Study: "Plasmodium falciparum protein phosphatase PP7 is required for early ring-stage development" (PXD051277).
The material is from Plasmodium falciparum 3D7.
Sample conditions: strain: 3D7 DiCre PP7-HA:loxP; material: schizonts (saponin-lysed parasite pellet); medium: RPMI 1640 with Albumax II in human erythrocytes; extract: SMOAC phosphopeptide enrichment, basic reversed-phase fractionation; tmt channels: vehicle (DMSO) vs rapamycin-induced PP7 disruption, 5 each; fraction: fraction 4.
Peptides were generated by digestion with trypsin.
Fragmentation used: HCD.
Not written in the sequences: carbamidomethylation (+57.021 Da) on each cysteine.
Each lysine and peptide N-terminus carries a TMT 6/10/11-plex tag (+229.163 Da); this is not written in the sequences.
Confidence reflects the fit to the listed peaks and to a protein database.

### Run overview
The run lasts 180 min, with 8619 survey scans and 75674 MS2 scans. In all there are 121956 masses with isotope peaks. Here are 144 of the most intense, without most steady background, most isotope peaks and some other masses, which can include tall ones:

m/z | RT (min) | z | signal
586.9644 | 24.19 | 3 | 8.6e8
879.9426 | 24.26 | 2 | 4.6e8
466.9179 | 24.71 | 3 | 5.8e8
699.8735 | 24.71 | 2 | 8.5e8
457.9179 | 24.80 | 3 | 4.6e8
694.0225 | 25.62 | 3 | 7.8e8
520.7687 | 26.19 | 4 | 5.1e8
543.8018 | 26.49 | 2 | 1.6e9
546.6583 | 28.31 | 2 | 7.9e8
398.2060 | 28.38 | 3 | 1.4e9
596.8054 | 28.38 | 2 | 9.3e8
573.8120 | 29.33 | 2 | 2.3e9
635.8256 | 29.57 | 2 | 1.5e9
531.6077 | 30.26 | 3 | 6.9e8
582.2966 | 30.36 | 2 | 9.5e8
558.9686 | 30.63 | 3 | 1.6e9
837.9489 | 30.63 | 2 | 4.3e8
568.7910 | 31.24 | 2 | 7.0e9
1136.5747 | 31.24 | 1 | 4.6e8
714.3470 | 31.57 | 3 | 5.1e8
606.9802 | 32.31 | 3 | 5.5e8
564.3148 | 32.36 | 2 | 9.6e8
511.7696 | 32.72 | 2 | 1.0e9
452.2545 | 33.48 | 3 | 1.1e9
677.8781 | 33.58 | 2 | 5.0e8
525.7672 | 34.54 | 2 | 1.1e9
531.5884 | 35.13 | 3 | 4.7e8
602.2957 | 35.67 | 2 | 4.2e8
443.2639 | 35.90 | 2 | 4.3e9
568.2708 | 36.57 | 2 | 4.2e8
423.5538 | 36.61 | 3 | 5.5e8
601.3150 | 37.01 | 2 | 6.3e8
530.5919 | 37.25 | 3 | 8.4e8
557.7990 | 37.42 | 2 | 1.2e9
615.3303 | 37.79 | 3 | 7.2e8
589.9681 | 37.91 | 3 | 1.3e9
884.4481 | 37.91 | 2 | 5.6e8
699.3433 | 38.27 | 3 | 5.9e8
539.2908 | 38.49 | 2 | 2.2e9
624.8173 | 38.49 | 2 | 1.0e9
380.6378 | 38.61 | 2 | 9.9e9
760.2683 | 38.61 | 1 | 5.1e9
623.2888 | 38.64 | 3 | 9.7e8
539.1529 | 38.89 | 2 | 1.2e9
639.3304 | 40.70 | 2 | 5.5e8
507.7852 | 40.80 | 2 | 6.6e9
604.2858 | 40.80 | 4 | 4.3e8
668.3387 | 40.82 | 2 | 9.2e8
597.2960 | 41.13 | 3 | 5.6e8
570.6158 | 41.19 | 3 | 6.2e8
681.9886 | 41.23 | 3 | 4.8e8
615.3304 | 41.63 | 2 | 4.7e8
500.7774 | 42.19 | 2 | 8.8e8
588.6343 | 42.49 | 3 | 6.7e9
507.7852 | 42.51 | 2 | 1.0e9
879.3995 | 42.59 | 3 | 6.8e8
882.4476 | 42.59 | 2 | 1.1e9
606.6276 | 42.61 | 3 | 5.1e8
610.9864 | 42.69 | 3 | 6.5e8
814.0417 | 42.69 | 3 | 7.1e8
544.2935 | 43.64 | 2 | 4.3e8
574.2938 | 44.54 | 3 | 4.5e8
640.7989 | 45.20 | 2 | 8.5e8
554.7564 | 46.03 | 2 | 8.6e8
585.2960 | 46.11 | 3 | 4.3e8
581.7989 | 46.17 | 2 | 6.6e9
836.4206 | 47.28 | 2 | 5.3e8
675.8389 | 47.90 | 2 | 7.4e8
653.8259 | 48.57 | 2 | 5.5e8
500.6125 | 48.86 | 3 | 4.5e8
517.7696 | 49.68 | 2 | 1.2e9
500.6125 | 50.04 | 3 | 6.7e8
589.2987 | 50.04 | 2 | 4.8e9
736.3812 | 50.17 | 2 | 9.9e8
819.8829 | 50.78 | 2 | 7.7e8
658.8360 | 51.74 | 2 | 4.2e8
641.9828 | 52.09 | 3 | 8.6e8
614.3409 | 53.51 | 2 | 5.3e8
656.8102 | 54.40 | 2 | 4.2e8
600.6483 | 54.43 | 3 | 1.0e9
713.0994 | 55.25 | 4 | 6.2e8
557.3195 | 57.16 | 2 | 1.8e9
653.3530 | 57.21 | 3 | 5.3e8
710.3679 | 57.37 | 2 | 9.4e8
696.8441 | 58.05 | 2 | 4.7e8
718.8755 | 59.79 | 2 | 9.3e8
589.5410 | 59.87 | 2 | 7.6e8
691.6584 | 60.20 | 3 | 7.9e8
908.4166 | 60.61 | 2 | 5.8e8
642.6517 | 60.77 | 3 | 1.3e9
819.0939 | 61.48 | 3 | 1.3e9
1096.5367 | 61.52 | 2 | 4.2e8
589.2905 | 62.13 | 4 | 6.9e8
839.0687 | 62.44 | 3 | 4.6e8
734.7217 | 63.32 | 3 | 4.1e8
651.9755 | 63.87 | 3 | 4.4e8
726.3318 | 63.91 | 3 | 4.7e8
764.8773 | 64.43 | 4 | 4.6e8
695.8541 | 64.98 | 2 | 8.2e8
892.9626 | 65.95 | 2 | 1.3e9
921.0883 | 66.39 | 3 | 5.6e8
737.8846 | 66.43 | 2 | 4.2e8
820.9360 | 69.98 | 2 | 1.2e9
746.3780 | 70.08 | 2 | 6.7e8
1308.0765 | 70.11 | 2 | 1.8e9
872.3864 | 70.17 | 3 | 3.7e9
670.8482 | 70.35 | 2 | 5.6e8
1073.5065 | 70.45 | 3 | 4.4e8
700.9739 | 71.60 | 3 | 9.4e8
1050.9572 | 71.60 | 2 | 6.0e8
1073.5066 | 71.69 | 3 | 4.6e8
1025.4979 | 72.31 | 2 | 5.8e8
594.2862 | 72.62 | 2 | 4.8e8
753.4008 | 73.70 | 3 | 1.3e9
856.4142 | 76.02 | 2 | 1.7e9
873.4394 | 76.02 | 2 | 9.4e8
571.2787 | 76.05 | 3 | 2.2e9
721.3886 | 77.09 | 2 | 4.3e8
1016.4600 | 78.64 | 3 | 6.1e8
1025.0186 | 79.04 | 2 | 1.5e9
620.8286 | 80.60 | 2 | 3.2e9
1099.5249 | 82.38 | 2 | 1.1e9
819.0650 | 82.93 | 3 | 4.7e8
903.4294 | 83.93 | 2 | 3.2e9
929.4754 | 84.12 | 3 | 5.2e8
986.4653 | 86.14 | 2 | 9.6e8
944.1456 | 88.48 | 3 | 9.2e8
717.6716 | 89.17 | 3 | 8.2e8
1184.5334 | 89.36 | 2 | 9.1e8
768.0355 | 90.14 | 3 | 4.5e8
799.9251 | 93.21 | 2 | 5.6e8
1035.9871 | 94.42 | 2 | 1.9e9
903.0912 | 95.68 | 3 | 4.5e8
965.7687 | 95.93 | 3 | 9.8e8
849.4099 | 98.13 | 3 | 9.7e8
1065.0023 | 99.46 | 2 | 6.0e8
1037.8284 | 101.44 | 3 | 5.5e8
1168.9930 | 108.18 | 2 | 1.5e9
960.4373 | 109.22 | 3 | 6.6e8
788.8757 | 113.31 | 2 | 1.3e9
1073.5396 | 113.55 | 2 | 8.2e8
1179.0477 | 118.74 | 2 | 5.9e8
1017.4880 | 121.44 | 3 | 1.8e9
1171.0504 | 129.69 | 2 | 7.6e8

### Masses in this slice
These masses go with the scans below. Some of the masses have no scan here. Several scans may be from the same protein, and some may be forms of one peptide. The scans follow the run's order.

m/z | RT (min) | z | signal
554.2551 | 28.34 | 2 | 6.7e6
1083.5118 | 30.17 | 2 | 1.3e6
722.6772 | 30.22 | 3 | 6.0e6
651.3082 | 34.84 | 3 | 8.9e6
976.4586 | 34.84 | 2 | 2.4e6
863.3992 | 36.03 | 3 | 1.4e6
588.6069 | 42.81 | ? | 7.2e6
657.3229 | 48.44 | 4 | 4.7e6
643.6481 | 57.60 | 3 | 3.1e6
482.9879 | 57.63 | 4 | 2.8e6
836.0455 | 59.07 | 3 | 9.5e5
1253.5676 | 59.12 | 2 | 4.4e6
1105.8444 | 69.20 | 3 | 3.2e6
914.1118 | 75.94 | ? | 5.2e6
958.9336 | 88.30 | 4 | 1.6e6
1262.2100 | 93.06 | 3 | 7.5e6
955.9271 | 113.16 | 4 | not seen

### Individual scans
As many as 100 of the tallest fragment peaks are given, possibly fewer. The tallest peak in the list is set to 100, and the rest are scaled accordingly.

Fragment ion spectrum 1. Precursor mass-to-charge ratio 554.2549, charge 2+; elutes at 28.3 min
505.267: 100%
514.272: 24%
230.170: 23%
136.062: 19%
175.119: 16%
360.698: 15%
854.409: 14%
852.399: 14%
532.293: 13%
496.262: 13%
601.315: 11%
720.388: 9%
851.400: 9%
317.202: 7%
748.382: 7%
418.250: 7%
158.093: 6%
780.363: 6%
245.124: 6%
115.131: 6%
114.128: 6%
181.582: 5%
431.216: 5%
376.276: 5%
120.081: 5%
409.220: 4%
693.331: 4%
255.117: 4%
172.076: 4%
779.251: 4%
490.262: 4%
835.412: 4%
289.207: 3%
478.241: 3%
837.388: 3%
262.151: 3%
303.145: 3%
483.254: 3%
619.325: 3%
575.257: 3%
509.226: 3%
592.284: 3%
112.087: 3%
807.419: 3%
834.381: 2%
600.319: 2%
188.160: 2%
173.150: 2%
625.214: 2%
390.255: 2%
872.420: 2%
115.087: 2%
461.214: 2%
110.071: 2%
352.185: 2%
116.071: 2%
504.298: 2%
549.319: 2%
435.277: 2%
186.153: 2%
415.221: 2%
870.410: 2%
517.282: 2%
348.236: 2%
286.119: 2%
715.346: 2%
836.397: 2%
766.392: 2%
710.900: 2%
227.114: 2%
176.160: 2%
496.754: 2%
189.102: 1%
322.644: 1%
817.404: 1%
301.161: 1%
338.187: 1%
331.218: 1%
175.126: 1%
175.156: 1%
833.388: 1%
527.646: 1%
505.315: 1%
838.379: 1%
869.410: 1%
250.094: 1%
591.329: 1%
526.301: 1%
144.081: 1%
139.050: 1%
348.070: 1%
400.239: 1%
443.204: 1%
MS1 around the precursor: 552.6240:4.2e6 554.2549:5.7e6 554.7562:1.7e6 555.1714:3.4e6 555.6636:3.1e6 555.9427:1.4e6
Proposed peptide: STNS(ph)FSR
Posterior probability: 0.98
From: Trs120/TRAPPC9 first Ig-like domain-containing protein (PF3D7_0719900, Q8IBQ3)
Fragment matches:
175.119  y1 +R
262.151  y2 +S
409.220  y3 +F
317.202  b1 +S
418.250  b2 +T
532.293  b3 +N
158.093  y1-17
245.124  y2-17
478.241  y4-98
592.284  y5-98
693.331  y6-98
400.239  b2-18
601.315  b4-98
748.382  b5-98
835.412  b6-98
289.207  a1
390.255  a2
504.298  a3
505.267  precursor-98(2+)
112.087  imm(R-17)
120.081  imm(F)
230.170  intact tag

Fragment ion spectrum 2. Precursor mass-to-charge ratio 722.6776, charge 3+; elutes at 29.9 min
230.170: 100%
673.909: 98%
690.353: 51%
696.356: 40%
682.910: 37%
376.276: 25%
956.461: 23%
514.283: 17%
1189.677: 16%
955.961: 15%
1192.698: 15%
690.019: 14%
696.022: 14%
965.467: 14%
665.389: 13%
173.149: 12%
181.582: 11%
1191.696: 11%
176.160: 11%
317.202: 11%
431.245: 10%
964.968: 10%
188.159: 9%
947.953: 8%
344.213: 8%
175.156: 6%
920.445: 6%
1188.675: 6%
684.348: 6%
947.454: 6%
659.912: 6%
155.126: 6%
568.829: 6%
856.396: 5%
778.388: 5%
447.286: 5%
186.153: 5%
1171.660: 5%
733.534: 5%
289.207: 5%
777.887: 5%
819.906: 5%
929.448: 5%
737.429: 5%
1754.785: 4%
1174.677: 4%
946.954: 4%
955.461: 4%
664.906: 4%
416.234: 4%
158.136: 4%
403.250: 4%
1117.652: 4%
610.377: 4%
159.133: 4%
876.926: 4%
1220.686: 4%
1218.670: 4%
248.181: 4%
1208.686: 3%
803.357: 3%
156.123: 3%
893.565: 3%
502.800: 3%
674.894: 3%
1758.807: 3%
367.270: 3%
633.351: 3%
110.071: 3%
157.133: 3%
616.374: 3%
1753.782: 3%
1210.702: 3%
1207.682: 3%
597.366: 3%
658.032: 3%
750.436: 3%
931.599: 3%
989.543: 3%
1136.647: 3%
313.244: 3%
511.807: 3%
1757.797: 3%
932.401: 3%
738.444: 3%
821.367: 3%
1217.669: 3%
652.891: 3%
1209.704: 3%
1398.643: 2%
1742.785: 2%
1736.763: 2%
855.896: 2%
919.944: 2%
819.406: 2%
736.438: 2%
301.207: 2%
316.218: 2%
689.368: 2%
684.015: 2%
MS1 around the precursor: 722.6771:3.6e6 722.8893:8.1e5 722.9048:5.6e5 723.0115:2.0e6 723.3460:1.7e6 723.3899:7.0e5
Proposed peptide: SNT(ph)CEENECKK
Posterior probability: 0.99
From: Trs120/TRAPPC9 first Ig-like domain-containing protein (PF3D7_0719900, Q8IBQ3)
Fragment matches:
376.276  y1 +K
733.534  y2 +K
367.270  y2(2+)
893.565  y3 +C
447.286  y3(2+)
511.807  y4(2+) +E
1136.647  y5 +N
568.829  y5(2+)
633.351  y6(2+) +E
777.887  y8(2+) +CE
317.202  b1 +S
431.245  b2 +N
502.800  y4-18(2+)
819.406  y9-98(2+)
514.283  b3-98
803.357  b5-98
932.401  b6-98
289.207  a1
403.250  a2
690.019  precursor-98(3+)
230.170  intact tag
778.388  y8(2+) iso1

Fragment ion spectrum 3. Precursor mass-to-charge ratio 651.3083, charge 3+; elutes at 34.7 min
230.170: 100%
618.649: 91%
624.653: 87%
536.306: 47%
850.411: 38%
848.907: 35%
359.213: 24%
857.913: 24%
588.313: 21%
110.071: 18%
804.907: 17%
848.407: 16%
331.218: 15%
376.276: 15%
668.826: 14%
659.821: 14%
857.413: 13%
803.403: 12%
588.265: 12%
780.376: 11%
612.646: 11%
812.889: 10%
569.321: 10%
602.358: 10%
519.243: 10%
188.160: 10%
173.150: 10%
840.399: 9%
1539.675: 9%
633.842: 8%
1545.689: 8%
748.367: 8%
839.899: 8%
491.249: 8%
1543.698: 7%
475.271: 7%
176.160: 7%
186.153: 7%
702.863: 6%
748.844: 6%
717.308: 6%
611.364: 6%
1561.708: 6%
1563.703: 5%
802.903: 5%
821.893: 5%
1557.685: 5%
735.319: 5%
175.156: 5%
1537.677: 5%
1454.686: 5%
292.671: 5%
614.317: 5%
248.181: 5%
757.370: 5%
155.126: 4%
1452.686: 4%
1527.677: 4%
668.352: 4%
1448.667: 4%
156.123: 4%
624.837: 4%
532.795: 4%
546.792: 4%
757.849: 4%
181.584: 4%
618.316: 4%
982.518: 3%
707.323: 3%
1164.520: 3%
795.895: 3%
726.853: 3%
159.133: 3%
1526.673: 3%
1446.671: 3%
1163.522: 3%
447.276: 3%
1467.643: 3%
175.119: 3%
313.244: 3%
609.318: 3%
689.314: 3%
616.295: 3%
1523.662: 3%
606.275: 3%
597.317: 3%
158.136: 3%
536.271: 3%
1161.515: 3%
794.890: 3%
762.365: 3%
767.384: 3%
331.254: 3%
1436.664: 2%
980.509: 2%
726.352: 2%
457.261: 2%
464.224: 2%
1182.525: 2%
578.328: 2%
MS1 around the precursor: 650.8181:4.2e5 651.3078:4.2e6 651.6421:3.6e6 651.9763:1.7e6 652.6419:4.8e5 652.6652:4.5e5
Proposed peptide: ECS(ph)EKEDCK
Posterior probability: 0.99
From: Trs120/TRAPPC9 first Ig-like domain-containing protein (PF3D7_0719900, Q8IBQ3)
Fragment matches:
376.276  y1 +K
536.306  y2 +C
780.376  y4 +ED
569.321  y5(2+) +K
633.842  y6(2+) +E
359.213  b1 +E
519.243  b2 +C
762.365  y4-18
624.837  y6-18(2+)
668.352  y7-98(2+)
748.367  y8-98(2+)
588.265  b3-98
717.308  b4-98
659.821  b7-98(2+)
331.218  a1
491.249  a2
618.649  precursor-98(3+)
230.170  intact tag

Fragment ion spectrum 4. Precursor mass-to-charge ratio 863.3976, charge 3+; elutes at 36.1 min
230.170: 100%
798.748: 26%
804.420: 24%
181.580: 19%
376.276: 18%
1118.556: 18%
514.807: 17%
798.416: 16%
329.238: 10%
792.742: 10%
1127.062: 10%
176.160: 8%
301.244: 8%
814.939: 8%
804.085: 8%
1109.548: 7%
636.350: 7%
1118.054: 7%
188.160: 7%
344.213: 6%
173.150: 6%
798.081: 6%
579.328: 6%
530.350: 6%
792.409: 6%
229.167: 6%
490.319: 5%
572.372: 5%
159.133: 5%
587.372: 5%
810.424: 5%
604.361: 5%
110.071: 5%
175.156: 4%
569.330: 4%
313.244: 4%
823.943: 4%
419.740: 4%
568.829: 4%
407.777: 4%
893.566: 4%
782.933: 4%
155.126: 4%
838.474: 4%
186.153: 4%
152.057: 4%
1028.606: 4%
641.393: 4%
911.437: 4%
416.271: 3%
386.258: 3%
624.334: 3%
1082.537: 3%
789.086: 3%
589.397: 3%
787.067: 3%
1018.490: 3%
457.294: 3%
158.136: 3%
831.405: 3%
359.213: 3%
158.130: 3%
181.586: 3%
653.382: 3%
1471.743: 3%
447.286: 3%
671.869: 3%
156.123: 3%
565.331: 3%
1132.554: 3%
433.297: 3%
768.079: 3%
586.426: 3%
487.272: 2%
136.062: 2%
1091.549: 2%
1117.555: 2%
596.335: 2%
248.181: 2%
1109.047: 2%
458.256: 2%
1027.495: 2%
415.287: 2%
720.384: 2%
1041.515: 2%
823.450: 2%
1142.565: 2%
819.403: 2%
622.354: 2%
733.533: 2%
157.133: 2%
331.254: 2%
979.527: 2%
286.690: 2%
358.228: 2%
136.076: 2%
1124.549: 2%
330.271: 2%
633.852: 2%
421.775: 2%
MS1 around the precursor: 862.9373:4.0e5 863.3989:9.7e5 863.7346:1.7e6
Relative to scan 2, this peptide measures about 422.16 Da heavier. Shared peaks include that scan's y1, y2, y3, y3(2+) and y5(2+).
Proposed peptide: VSRS(ph)NT(ph)CEENECKK
Posterior probability: 0.90
From: Trs120/TRAPPC9 first Ig-like domain-containing protein (PF3D7_0719900, Q8IBQ3)
Fragment matches:
376.276  y1 +K
733.533  y2 +K
893.566  y3 +C
447.286  y3(2+)
568.829  y5(2+) +NE
329.238  b1 +V
416.271  b2 +S
572.372  b3 +R
286.690  b3(2+)
819.403  y9-98(2+)
641.393  b4-98
301.244  a1
230.170  intact tag
569.330  y5(2+) iso1

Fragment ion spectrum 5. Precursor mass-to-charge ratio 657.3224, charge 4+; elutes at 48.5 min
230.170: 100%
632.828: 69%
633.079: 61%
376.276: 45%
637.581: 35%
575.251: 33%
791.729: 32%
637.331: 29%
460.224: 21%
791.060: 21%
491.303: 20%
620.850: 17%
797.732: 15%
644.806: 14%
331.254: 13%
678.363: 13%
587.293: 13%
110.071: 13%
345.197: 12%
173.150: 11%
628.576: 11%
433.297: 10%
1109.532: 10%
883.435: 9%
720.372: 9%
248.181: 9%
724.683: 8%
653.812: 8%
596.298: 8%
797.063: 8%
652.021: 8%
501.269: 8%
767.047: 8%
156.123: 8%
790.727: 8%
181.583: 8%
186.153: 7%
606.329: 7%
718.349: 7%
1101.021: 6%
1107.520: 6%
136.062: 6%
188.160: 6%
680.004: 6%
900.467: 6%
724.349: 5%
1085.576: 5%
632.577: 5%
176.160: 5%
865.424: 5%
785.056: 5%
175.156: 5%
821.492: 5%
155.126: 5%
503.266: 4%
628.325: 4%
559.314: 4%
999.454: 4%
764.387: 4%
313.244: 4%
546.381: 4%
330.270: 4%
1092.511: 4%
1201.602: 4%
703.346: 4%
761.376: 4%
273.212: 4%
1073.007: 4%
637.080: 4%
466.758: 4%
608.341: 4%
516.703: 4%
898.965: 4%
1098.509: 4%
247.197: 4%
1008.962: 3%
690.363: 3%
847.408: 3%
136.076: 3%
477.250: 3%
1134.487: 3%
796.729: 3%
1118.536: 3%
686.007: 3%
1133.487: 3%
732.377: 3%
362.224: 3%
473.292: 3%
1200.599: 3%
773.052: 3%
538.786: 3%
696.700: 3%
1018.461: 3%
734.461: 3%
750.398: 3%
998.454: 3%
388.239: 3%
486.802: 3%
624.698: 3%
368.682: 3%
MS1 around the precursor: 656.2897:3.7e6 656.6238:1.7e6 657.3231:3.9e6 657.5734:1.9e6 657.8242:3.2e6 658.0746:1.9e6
Proposed peptide: DDDKS(ph)GDDKYNDDK
Posterior probability: 0.99
From: Trs120/TRAPPC9 first Ig-like domain-containing protein (PF3D7_0719900, Q8IBQ3)
Fragment matches:
376.276  y1 +K
491.303  y2 +D
606.329  y3 +D
720.372  y4 +N
883.435  y5 +Y
620.850  y6(2+) +K
678.363  y7(2+) +D
764.387  y9(2+) +GD
345.197  b1 +D
460.224  b2 +D
575.251  b3 +D
466.758  b4(2+) +K
473.292  y2-18
703.346  y4-17
865.424  y5-18
501.269  b5-98(2+)
587.293  b7-98(2+)
644.806  b8-98(2+)
632.828  precursor-98(4+)
750.398  int(DKYN)
136.076  imm(Y)
230.170  intact tag
633.079  precursor-98(4+) iso1

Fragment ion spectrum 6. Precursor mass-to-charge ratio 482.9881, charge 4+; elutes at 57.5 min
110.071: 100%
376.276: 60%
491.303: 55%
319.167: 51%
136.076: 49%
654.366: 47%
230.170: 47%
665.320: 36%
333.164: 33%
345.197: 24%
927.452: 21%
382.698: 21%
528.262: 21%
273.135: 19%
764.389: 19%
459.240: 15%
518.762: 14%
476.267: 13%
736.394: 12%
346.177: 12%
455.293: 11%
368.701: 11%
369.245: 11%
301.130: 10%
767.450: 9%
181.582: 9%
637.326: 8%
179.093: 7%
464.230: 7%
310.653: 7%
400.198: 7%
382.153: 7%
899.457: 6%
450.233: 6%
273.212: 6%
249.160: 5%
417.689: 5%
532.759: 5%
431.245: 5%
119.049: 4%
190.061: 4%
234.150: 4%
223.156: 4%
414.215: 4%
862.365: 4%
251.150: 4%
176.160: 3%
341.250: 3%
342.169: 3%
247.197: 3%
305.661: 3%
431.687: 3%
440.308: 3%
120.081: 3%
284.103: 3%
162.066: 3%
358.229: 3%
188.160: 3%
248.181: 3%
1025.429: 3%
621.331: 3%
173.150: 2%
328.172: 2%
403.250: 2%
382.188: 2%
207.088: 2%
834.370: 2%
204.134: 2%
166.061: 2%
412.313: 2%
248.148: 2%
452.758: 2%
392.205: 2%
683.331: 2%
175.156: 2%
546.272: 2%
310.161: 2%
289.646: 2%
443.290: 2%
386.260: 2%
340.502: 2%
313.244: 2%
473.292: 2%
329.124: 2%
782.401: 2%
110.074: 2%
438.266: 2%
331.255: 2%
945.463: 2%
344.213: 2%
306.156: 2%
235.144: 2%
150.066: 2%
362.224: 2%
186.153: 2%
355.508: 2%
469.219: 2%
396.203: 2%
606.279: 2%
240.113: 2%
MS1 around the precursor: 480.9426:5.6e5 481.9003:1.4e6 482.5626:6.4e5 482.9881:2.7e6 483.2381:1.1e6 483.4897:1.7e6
Proposed peptide: DNS(ph)HVYHLYDK
Posterior probability: 0.99
From: Trs120/TRAPPC9 first Ig-like domain-containing protein (PF3D7_0719900, Q8IBQ3)
Fragment matches:
376.276  y1 +K
491.303  y2 +D
654.366  y3 +Y
767.450  y4 +L
452.758  y5(2+) +H
345.197  b1 +D
459.240  b2 +N
382.153  b4(2+) +S(ph)H
862.365  b5 +V
431.687  b5(2+)
1025.429  b6 +Y
473.292  y2-18
528.262  b3-98
665.320  b4-98
333.164  b4-98(2+)
764.389  b5-98
382.698  b5-98(2+)
927.452  b6-98
464.230  b6-98(2+)
532.759  b7-98(2+)
431.245  a2
834.370  a5
223.156  int(HL-28)
251.150  int(HL)
273.135  int(YH-28)
301.130  int(YH)
400.198  int(HVY)
414.215  int(YHL)
110.071  imm(H)
136.076  imm(Y)
230.170  intact tag

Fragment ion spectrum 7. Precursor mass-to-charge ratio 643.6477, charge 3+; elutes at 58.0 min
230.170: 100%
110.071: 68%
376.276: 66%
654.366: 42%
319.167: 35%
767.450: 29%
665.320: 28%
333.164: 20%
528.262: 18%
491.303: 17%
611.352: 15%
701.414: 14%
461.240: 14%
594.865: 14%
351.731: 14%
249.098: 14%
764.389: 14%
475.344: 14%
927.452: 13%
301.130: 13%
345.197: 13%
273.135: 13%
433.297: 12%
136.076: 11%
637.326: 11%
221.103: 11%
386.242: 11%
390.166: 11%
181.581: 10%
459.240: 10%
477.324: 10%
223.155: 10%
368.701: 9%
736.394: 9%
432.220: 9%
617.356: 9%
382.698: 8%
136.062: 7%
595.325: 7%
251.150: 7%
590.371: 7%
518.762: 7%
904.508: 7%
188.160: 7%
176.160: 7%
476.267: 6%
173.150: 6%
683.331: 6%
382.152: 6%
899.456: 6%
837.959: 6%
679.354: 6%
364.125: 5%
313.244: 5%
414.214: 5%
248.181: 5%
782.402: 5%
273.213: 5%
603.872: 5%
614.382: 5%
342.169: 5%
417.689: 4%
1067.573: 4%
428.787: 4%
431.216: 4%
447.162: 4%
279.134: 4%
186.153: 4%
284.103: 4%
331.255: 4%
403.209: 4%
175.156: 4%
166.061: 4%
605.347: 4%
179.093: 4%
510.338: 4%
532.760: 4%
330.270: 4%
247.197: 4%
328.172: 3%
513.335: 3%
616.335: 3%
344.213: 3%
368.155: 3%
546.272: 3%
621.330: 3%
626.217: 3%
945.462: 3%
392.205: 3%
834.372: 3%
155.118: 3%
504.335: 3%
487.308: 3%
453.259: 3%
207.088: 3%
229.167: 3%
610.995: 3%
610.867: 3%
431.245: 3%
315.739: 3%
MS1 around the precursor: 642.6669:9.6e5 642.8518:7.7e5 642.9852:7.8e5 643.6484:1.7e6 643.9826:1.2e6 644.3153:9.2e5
The same neutral mass as scan 6, in a different charge state. The peaks in common include scan 6's b1, b2, b4(2+), y1, y2, y3 and y4.
Proposed peptide: DNS(ph)HVYHLYDK
Posterior probability: 0.99
From: Trs120/TRAPPC9 first Ig-like domain-containing protein (PF3D7_0719900, Q8IBQ3)
Fragment matches:
376.276  y1 +K
491.303  y2 +D
654.366  y3 +Y
767.450  y4 +L
904.508  y5 +H
1067.573  y6 +Y
345.197  b1 +D
459.240  b2 +N
382.152  b4(2+) +S(ph)H
528.262  b3-98
665.320  b4-98
333.164  b4-98(2+)
764.389  b5-98
382.698  b5-98(2+)
927.452  b6-98
532.760  b7-98(2+)
431.245  a2
610.995  precursor-98(3+)
414.214  int(YHL)
110.071  imm(H)
136.076  imm(Y)
230.170  intact tag

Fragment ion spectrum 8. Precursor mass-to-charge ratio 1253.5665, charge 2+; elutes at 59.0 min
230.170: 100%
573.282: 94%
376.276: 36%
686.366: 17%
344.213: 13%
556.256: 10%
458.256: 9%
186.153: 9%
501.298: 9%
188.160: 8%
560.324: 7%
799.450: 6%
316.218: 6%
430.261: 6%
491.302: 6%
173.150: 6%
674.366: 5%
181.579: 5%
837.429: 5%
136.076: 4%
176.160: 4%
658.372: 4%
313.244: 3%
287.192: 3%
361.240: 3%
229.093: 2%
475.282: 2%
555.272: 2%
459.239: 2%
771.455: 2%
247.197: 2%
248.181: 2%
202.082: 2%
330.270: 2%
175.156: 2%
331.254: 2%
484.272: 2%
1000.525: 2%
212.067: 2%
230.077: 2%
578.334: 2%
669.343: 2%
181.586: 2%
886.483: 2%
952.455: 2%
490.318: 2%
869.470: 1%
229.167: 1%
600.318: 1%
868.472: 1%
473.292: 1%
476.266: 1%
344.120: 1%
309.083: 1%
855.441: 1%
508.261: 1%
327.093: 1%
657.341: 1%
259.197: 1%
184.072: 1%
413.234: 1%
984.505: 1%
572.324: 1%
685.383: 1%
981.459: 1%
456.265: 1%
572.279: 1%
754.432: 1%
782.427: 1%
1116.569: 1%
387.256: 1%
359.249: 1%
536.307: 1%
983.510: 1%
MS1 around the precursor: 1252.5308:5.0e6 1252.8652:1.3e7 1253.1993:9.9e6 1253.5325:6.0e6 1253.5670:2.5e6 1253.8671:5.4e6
Proposed peptide: NNDIISNNNNNDYNS(ph)DK
Posterior probability: 0.99
From: Trs120/TRAPPC9 first Ig-like domain-containing protein (PF3D7_0719900, Q8IBQ3)
Fragment matches:
376.276  y1 +K
491.302  y2 +D
344.213  b1 +N
458.256  b2 +N
573.282  b3 +D
686.366  b4 +I
799.450  b5 +I
886.483  b6 +S
1000.525  b7 +N
359.249  y1-17
473.292  y2-18
560.324  y3-98
674.366  y4-98
837.429  y5-98
952.455  y6-98
555.272  b3-18
556.256  b3-17
669.343  b4-17
782.427  b5-17
868.472  b6-18
316.218  a1
430.261  a2
658.372  a4
771.455  a5
184.072  int(SN-18)
202.082  int(SN)
229.093  int(NN)
230.077  int(ND)
344.120  int(NND)
136.076  imm(Y)
230.170  intact tag
869.470  b6-18 iso1

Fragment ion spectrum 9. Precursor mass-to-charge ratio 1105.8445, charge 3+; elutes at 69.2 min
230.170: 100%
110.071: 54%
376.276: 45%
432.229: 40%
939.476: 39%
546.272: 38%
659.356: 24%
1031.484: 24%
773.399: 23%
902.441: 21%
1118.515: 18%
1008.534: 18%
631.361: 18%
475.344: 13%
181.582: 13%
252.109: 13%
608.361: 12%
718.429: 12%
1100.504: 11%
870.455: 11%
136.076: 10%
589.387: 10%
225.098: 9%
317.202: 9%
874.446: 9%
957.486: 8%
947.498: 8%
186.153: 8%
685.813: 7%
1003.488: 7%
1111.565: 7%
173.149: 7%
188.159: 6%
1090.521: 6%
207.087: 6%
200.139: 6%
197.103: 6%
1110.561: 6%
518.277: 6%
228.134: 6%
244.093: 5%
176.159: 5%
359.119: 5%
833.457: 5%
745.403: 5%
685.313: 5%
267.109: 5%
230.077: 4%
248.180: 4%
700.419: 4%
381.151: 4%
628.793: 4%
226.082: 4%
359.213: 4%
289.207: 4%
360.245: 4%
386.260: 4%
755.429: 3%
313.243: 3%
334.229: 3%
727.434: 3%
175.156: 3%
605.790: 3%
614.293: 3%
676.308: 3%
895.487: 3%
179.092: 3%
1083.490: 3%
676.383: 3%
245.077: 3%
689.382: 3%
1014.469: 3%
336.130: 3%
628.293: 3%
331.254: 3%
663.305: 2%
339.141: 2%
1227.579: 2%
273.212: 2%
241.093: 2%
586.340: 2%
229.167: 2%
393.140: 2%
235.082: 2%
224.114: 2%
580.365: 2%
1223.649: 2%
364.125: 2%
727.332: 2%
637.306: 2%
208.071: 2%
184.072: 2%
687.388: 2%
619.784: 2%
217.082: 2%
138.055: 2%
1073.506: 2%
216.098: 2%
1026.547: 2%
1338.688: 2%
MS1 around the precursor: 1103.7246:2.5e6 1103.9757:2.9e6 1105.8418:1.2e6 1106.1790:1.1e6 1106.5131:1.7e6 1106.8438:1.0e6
Proposed peptide: SDNINEESHNTS(ph)NNINIYNDENVK
Posterior probability: 0.70
Next best: SDNINEESHNT(ph)SNNINIYNDENVK [0.30]
The site of the modification is ambiguous.
From: Trs120/TRAPPC9 first Ig-like domain-containing protein (PF3D7_0719900, Q8IBQ3)
Fragment matches (top candidate):
376.276  y1 +K
475.344  y2 +V
589.387  y3 +N
718.429  y4 +E
833.457  y5 +D
947.498  y6 +N
1110.561  y7 +Y
1223.649  y8 +I
317.202  b1 +S
432.229  b2 +D
546.272  b3 +N
659.356  b4 +I
773.399  b5 +N
902.441  b6 +E
1031.484  b7 +E
1118.515  b8 +S
628.293  b9(2+) +H
685.313  b10(2+) +N
700.419  y4-18
874.446  y13-98(2+)
1100.504  b8-18
619.784  b9-17(2+)
676.308  b10-18(2+)
289.207  a1
518.277  a3
631.361  a4
745.403  a5
1003.488  a7
1090.521  a8
197.103  int(SH-28)
200.139  int(NI-28)
207.087  int(SH-18)
216.098  int(NT)
217.082  int(ES)
224.114  int(HN-28)
225.098  int(SH)
226.082  int(NE-18)
228.134  int(NI)
230.077  int(DN)
244.093  int(NE)
245.077  int(DE)
252.109  int(HN)
339.141  int(SHN)
359.119  int(NDE)
393.140  int(YND)
110.071  imm(H)
136.076  imm(Y)
230.170  intact tag
628.793  b9(2+) iso1
685.813  b10(2+) iso1
1111.565  y7 iso1

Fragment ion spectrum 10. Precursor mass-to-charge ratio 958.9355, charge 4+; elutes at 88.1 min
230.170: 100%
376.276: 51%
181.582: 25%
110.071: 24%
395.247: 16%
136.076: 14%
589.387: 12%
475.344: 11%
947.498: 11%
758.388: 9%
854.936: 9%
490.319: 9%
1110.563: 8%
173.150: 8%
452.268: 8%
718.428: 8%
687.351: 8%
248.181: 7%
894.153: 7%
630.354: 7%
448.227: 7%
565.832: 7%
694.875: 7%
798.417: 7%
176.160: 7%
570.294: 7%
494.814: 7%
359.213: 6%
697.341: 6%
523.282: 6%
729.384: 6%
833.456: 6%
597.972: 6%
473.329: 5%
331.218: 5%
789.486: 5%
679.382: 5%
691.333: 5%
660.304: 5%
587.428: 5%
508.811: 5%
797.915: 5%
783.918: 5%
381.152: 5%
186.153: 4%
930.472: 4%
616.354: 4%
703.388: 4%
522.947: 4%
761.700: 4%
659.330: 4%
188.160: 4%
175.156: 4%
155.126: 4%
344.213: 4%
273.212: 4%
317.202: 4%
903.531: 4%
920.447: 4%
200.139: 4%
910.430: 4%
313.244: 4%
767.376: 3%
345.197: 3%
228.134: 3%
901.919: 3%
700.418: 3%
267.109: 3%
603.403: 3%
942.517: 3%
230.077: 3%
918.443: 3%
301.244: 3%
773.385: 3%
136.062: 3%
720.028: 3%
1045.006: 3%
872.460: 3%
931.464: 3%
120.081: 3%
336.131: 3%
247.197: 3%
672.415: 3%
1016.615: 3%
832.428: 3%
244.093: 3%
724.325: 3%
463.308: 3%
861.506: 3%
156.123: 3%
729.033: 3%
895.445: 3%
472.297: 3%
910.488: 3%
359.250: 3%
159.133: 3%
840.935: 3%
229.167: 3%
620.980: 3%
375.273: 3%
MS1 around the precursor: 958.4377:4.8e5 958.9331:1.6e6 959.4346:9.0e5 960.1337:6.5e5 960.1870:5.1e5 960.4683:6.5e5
Proposed peptide: KSDNINEES(ph)HNT(ph)S(ph)NNINIYNDENVK
Posterior probability: 0.95
From: Trs120/TRAPPC9 first Ig-like domain-containing protein (PF3D7_0719900, Q8IBQ3)
Fragment matches:
376.276  y1 +K
475.344  y2 +V
589.387  y3 +N
718.428  y4 +E
833.456  y5 +D
947.498  y6 +N
1110.563  y7 +Y
587.428  b1 +K
789.486  b3 +SD
395.247  b3(2+)
903.531  b4 +N
452.268  b4(2+)
1016.615  b5 +I
508.811  b5(2+)
565.832  b6(2+) +N
630.354  b7(2+) +E
694.875  b8(2+) +E
359.250  y1-17
700.418  y4-18
930.472  y6-17
729.384  b9-98(2+)
797.915  b10-98(2+)
854.936  b11-98(2+)
110.071  imm(H)
136.076  imm(Y)
230.170  intact tag
798.417  b10-98(2+) iso1

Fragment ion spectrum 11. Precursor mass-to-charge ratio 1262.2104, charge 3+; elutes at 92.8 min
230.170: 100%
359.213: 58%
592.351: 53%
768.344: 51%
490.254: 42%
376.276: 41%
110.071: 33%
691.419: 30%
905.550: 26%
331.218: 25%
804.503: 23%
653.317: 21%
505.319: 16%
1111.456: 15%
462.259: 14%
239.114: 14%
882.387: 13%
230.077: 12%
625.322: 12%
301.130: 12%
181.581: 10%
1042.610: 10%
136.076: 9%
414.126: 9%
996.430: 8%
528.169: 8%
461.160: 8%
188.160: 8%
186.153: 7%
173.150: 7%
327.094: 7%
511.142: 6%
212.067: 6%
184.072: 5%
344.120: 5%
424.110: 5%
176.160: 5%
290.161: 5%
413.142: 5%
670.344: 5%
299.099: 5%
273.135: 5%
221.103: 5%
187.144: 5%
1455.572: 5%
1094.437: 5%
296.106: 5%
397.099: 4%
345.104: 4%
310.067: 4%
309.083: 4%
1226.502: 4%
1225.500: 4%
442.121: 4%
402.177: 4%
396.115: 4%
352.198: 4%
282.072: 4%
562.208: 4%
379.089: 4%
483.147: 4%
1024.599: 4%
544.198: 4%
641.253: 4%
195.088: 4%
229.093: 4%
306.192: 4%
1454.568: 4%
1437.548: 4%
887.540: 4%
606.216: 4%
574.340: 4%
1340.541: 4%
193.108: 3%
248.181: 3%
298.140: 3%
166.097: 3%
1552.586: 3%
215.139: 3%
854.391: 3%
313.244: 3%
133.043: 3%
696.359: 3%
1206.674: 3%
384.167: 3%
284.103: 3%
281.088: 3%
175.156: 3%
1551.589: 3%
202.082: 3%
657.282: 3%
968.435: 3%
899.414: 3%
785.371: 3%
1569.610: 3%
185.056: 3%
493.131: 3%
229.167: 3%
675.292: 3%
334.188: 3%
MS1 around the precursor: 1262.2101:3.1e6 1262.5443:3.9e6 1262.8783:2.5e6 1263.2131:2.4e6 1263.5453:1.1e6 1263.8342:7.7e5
Proposed peptide: EMYDNNDNNDNINSNDDICY(ph)HTLVSEK
Posterior probability: 0.65
Next best: EMYDNNDNNDNINS(ph)NDDICYHTLVSEK [0.35]
The site of the modification is ambiguous.
From: Trs120/TRAPPC9 first Ig-like domain-containing protein (PF3D7_0719900, Q8IBQ3)
Fragment matches (top candidate):
376.276  y1 +K
505.319  y2 +E
592.351  y3 +S
691.419  y4 +V
804.503  y5 +L
905.550  y6 +T
1042.610  y7 +H
359.213  b1 +E
490.254  b2 +M
653.317  b3 +Y
768.344  b4 +D
882.387  b5 +N
996.430  b6 +N
1111.456  b7 +D
1225.500  b8 +N
1454.568  b10 +ND
574.340  y3-18
887.540  y6-18
1024.599  y7-18
1094.437  b7-17
1437.548  b10-17
1551.589  b11-17
331.218  a1
462.259  a2
625.322  a3
854.391  a5
968.435  a6
184.072  int(NS-18)
187.144  int(TL-28)
202.082  int(NS)
215.139  int(TL)
221.103  int(HT-18)
229.093  int(NN)
230.077  int(DN)
239.114  int(HT)
334.188  int(HTL-18)
344.120  int(DNN)
345.104  int(NDD)
352.198  int(HTL)
110.071  imm(H)
133.043  imm(C(cam))
136.076  imm(Y)
230.170  intact tag
1226.502  b8 iso1
1455.572  b10 iso1
1552.586  b11-17 iso1

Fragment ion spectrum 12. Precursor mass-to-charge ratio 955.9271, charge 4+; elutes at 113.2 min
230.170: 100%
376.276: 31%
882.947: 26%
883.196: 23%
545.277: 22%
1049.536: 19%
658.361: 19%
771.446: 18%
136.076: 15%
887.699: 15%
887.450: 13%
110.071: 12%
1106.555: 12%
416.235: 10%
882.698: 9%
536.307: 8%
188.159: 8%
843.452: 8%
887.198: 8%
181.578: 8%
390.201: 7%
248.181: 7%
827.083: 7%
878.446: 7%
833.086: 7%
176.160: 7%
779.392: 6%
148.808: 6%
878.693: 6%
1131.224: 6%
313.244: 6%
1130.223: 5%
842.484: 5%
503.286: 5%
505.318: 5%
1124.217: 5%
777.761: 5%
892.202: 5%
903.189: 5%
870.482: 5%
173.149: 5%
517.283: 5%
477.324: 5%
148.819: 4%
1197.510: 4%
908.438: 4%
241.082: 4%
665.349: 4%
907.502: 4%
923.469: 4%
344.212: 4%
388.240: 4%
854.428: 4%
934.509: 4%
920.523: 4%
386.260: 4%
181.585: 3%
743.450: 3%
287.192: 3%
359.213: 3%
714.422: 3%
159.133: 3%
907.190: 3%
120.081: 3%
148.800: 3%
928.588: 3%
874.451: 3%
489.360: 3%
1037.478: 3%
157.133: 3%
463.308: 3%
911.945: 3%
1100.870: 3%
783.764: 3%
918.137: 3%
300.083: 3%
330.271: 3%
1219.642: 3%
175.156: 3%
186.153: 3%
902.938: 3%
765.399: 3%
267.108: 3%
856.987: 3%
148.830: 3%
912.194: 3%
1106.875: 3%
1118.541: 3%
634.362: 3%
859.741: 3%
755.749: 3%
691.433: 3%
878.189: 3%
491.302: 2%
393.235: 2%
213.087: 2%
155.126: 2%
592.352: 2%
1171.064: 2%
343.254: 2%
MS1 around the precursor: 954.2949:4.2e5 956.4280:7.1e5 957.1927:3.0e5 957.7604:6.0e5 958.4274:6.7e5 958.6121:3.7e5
Proposed peptide: GEELLYDGIYKVS(ph)RS(ph)NT(ph)CEENECK
Posterior probability: 0.65
Next best: GEELLYDGIY(ph)KVS(ph)RS(ph)NTCEENECK [0.15]; GEELLYDGIY(ph)KVSRS(ph)NT(ph)CEENECK [0.05]; GEELLYDGIY(ph)KVS(ph)RSNT(ph)CEENECK [0.05]
The site of the modification is ambiguous.
From: Trs120/TRAPPC9 first Ig-like domain-containing protein (PF3D7_0719900, Q8IBQ3)
Fragment matches (top candidate):
376.276  y1 +K
536.307  y2 +C
665.349  y3 +E
779.392  y4 +N
390.201  y4(2+)
908.438  y5 +E
1037.478  y6 +E
1197.510  y7 +C
287.192  b1 +G
416.235  b2 +E
545.277  b3 +E
658.361  b4 +L
771.446  b5 +L
934.509  b6 +Y
1049.536  b7 +D
1106.555  b8 +G
1219.642  b9 +I
870.482  b11(2+) +YK
388.240  a2
517.283  a3
743.450  a5
691.433  int(GIYK)
136.076  imm(Y)
230.170  intact tag

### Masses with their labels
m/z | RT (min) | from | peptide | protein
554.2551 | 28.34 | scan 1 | STNS(ph)FSR | Trs120/TRAPPC9 first Ig-like domain-containing protein (Q8IBQ3)
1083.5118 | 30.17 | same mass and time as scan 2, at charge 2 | SNT(ph)CEENECKK | Trs120/TRAPPC9 first Ig-like domain-containing protein (Q8IBQ3)
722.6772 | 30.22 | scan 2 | SNT(ph)CEENECKK | Trs120/TRAPPC9 first Ig-like domain-containing protein (Q8IBQ3)
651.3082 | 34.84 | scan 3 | ECS(ph)EKEDCK | Trs120/TRAPPC9 first Ig-like domain-containing protein (Q8IBQ3)
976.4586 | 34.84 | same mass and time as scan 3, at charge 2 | ECS(ph)EKEDCK | Trs120/TRAPPC9 first Ig-like domain-containing protein (Q8IBQ3)
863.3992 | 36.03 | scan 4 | VSRS(ph)NT(ph)CEENECKK | Trs120/TRAPPC9 first Ig-like domain-containing protein (Q8IBQ3)
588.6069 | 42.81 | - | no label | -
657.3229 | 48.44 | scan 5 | DDDKS(ph)GDDKYNDDK | Trs120/TRAPPC9 first Ig-like domain-containing protein (Q8IBQ3)
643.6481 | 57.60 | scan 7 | DNS(ph)HVYHLYDK | Trs120/TRAPPC9 first Ig-like domain-containing protein (Q8IBQ3)
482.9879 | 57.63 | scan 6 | DNS(ph)HVYHLYDK | Trs120/TRAPPC9 first Ig-like domain-containing protein (Q8IBQ3)
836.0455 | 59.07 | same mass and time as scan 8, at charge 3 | NNDIISNNNNNDYNS(ph)DK | Trs120/TRAPPC9 first Ig-like domain-containing protein (Q8IBQ3)
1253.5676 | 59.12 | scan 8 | NNDIISNNNNNDYNS(ph)DK | Trs120/TRAPPC9 first Ig-like domain-containing protein (Q8IBQ3)
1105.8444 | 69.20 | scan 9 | SDNINEESHNTS(ph)NNINIYNDENVK (site uncertain) | Trs120/TRAPPC9 first Ig-like domain-containing protein (Q8IBQ3)
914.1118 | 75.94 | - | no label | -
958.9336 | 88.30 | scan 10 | KSDNINEES(ph)HNT(ph)S(ph)NNINIYNDENVK | Trs120/TRAPPC9 first Ig-like domain-containing protein (Q8IBQ3)
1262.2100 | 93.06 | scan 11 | EMYDNNDNNDNINSNDDICY(ph)HTLVSEK (site uncertain) | Trs120/TRAPPC9 first Ig-like domain-containing protein (Q8IBQ3)
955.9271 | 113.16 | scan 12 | GEELLYDGIYKVS(ph)RS(ph)NT(ph)CEENECK (site uncertain) | Trs120/TRAPPC9 first Ig-like domain-containing protein (Q8IBQ3)

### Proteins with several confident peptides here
- Scans 1, 2, 3, 4, 5, 6, 7, 8, 9, 10, 11 and 12: 11 peptides of Trs120/TRAPPC9 first Ig-like domain-containing protein (PF3D7_0719900, Q8IBQ3). These scans cover residues 648-664, 777-801, 813-826, 1934-1940, 2049-2082, 2396-2406 and 2433-2459 of its 3401 residues.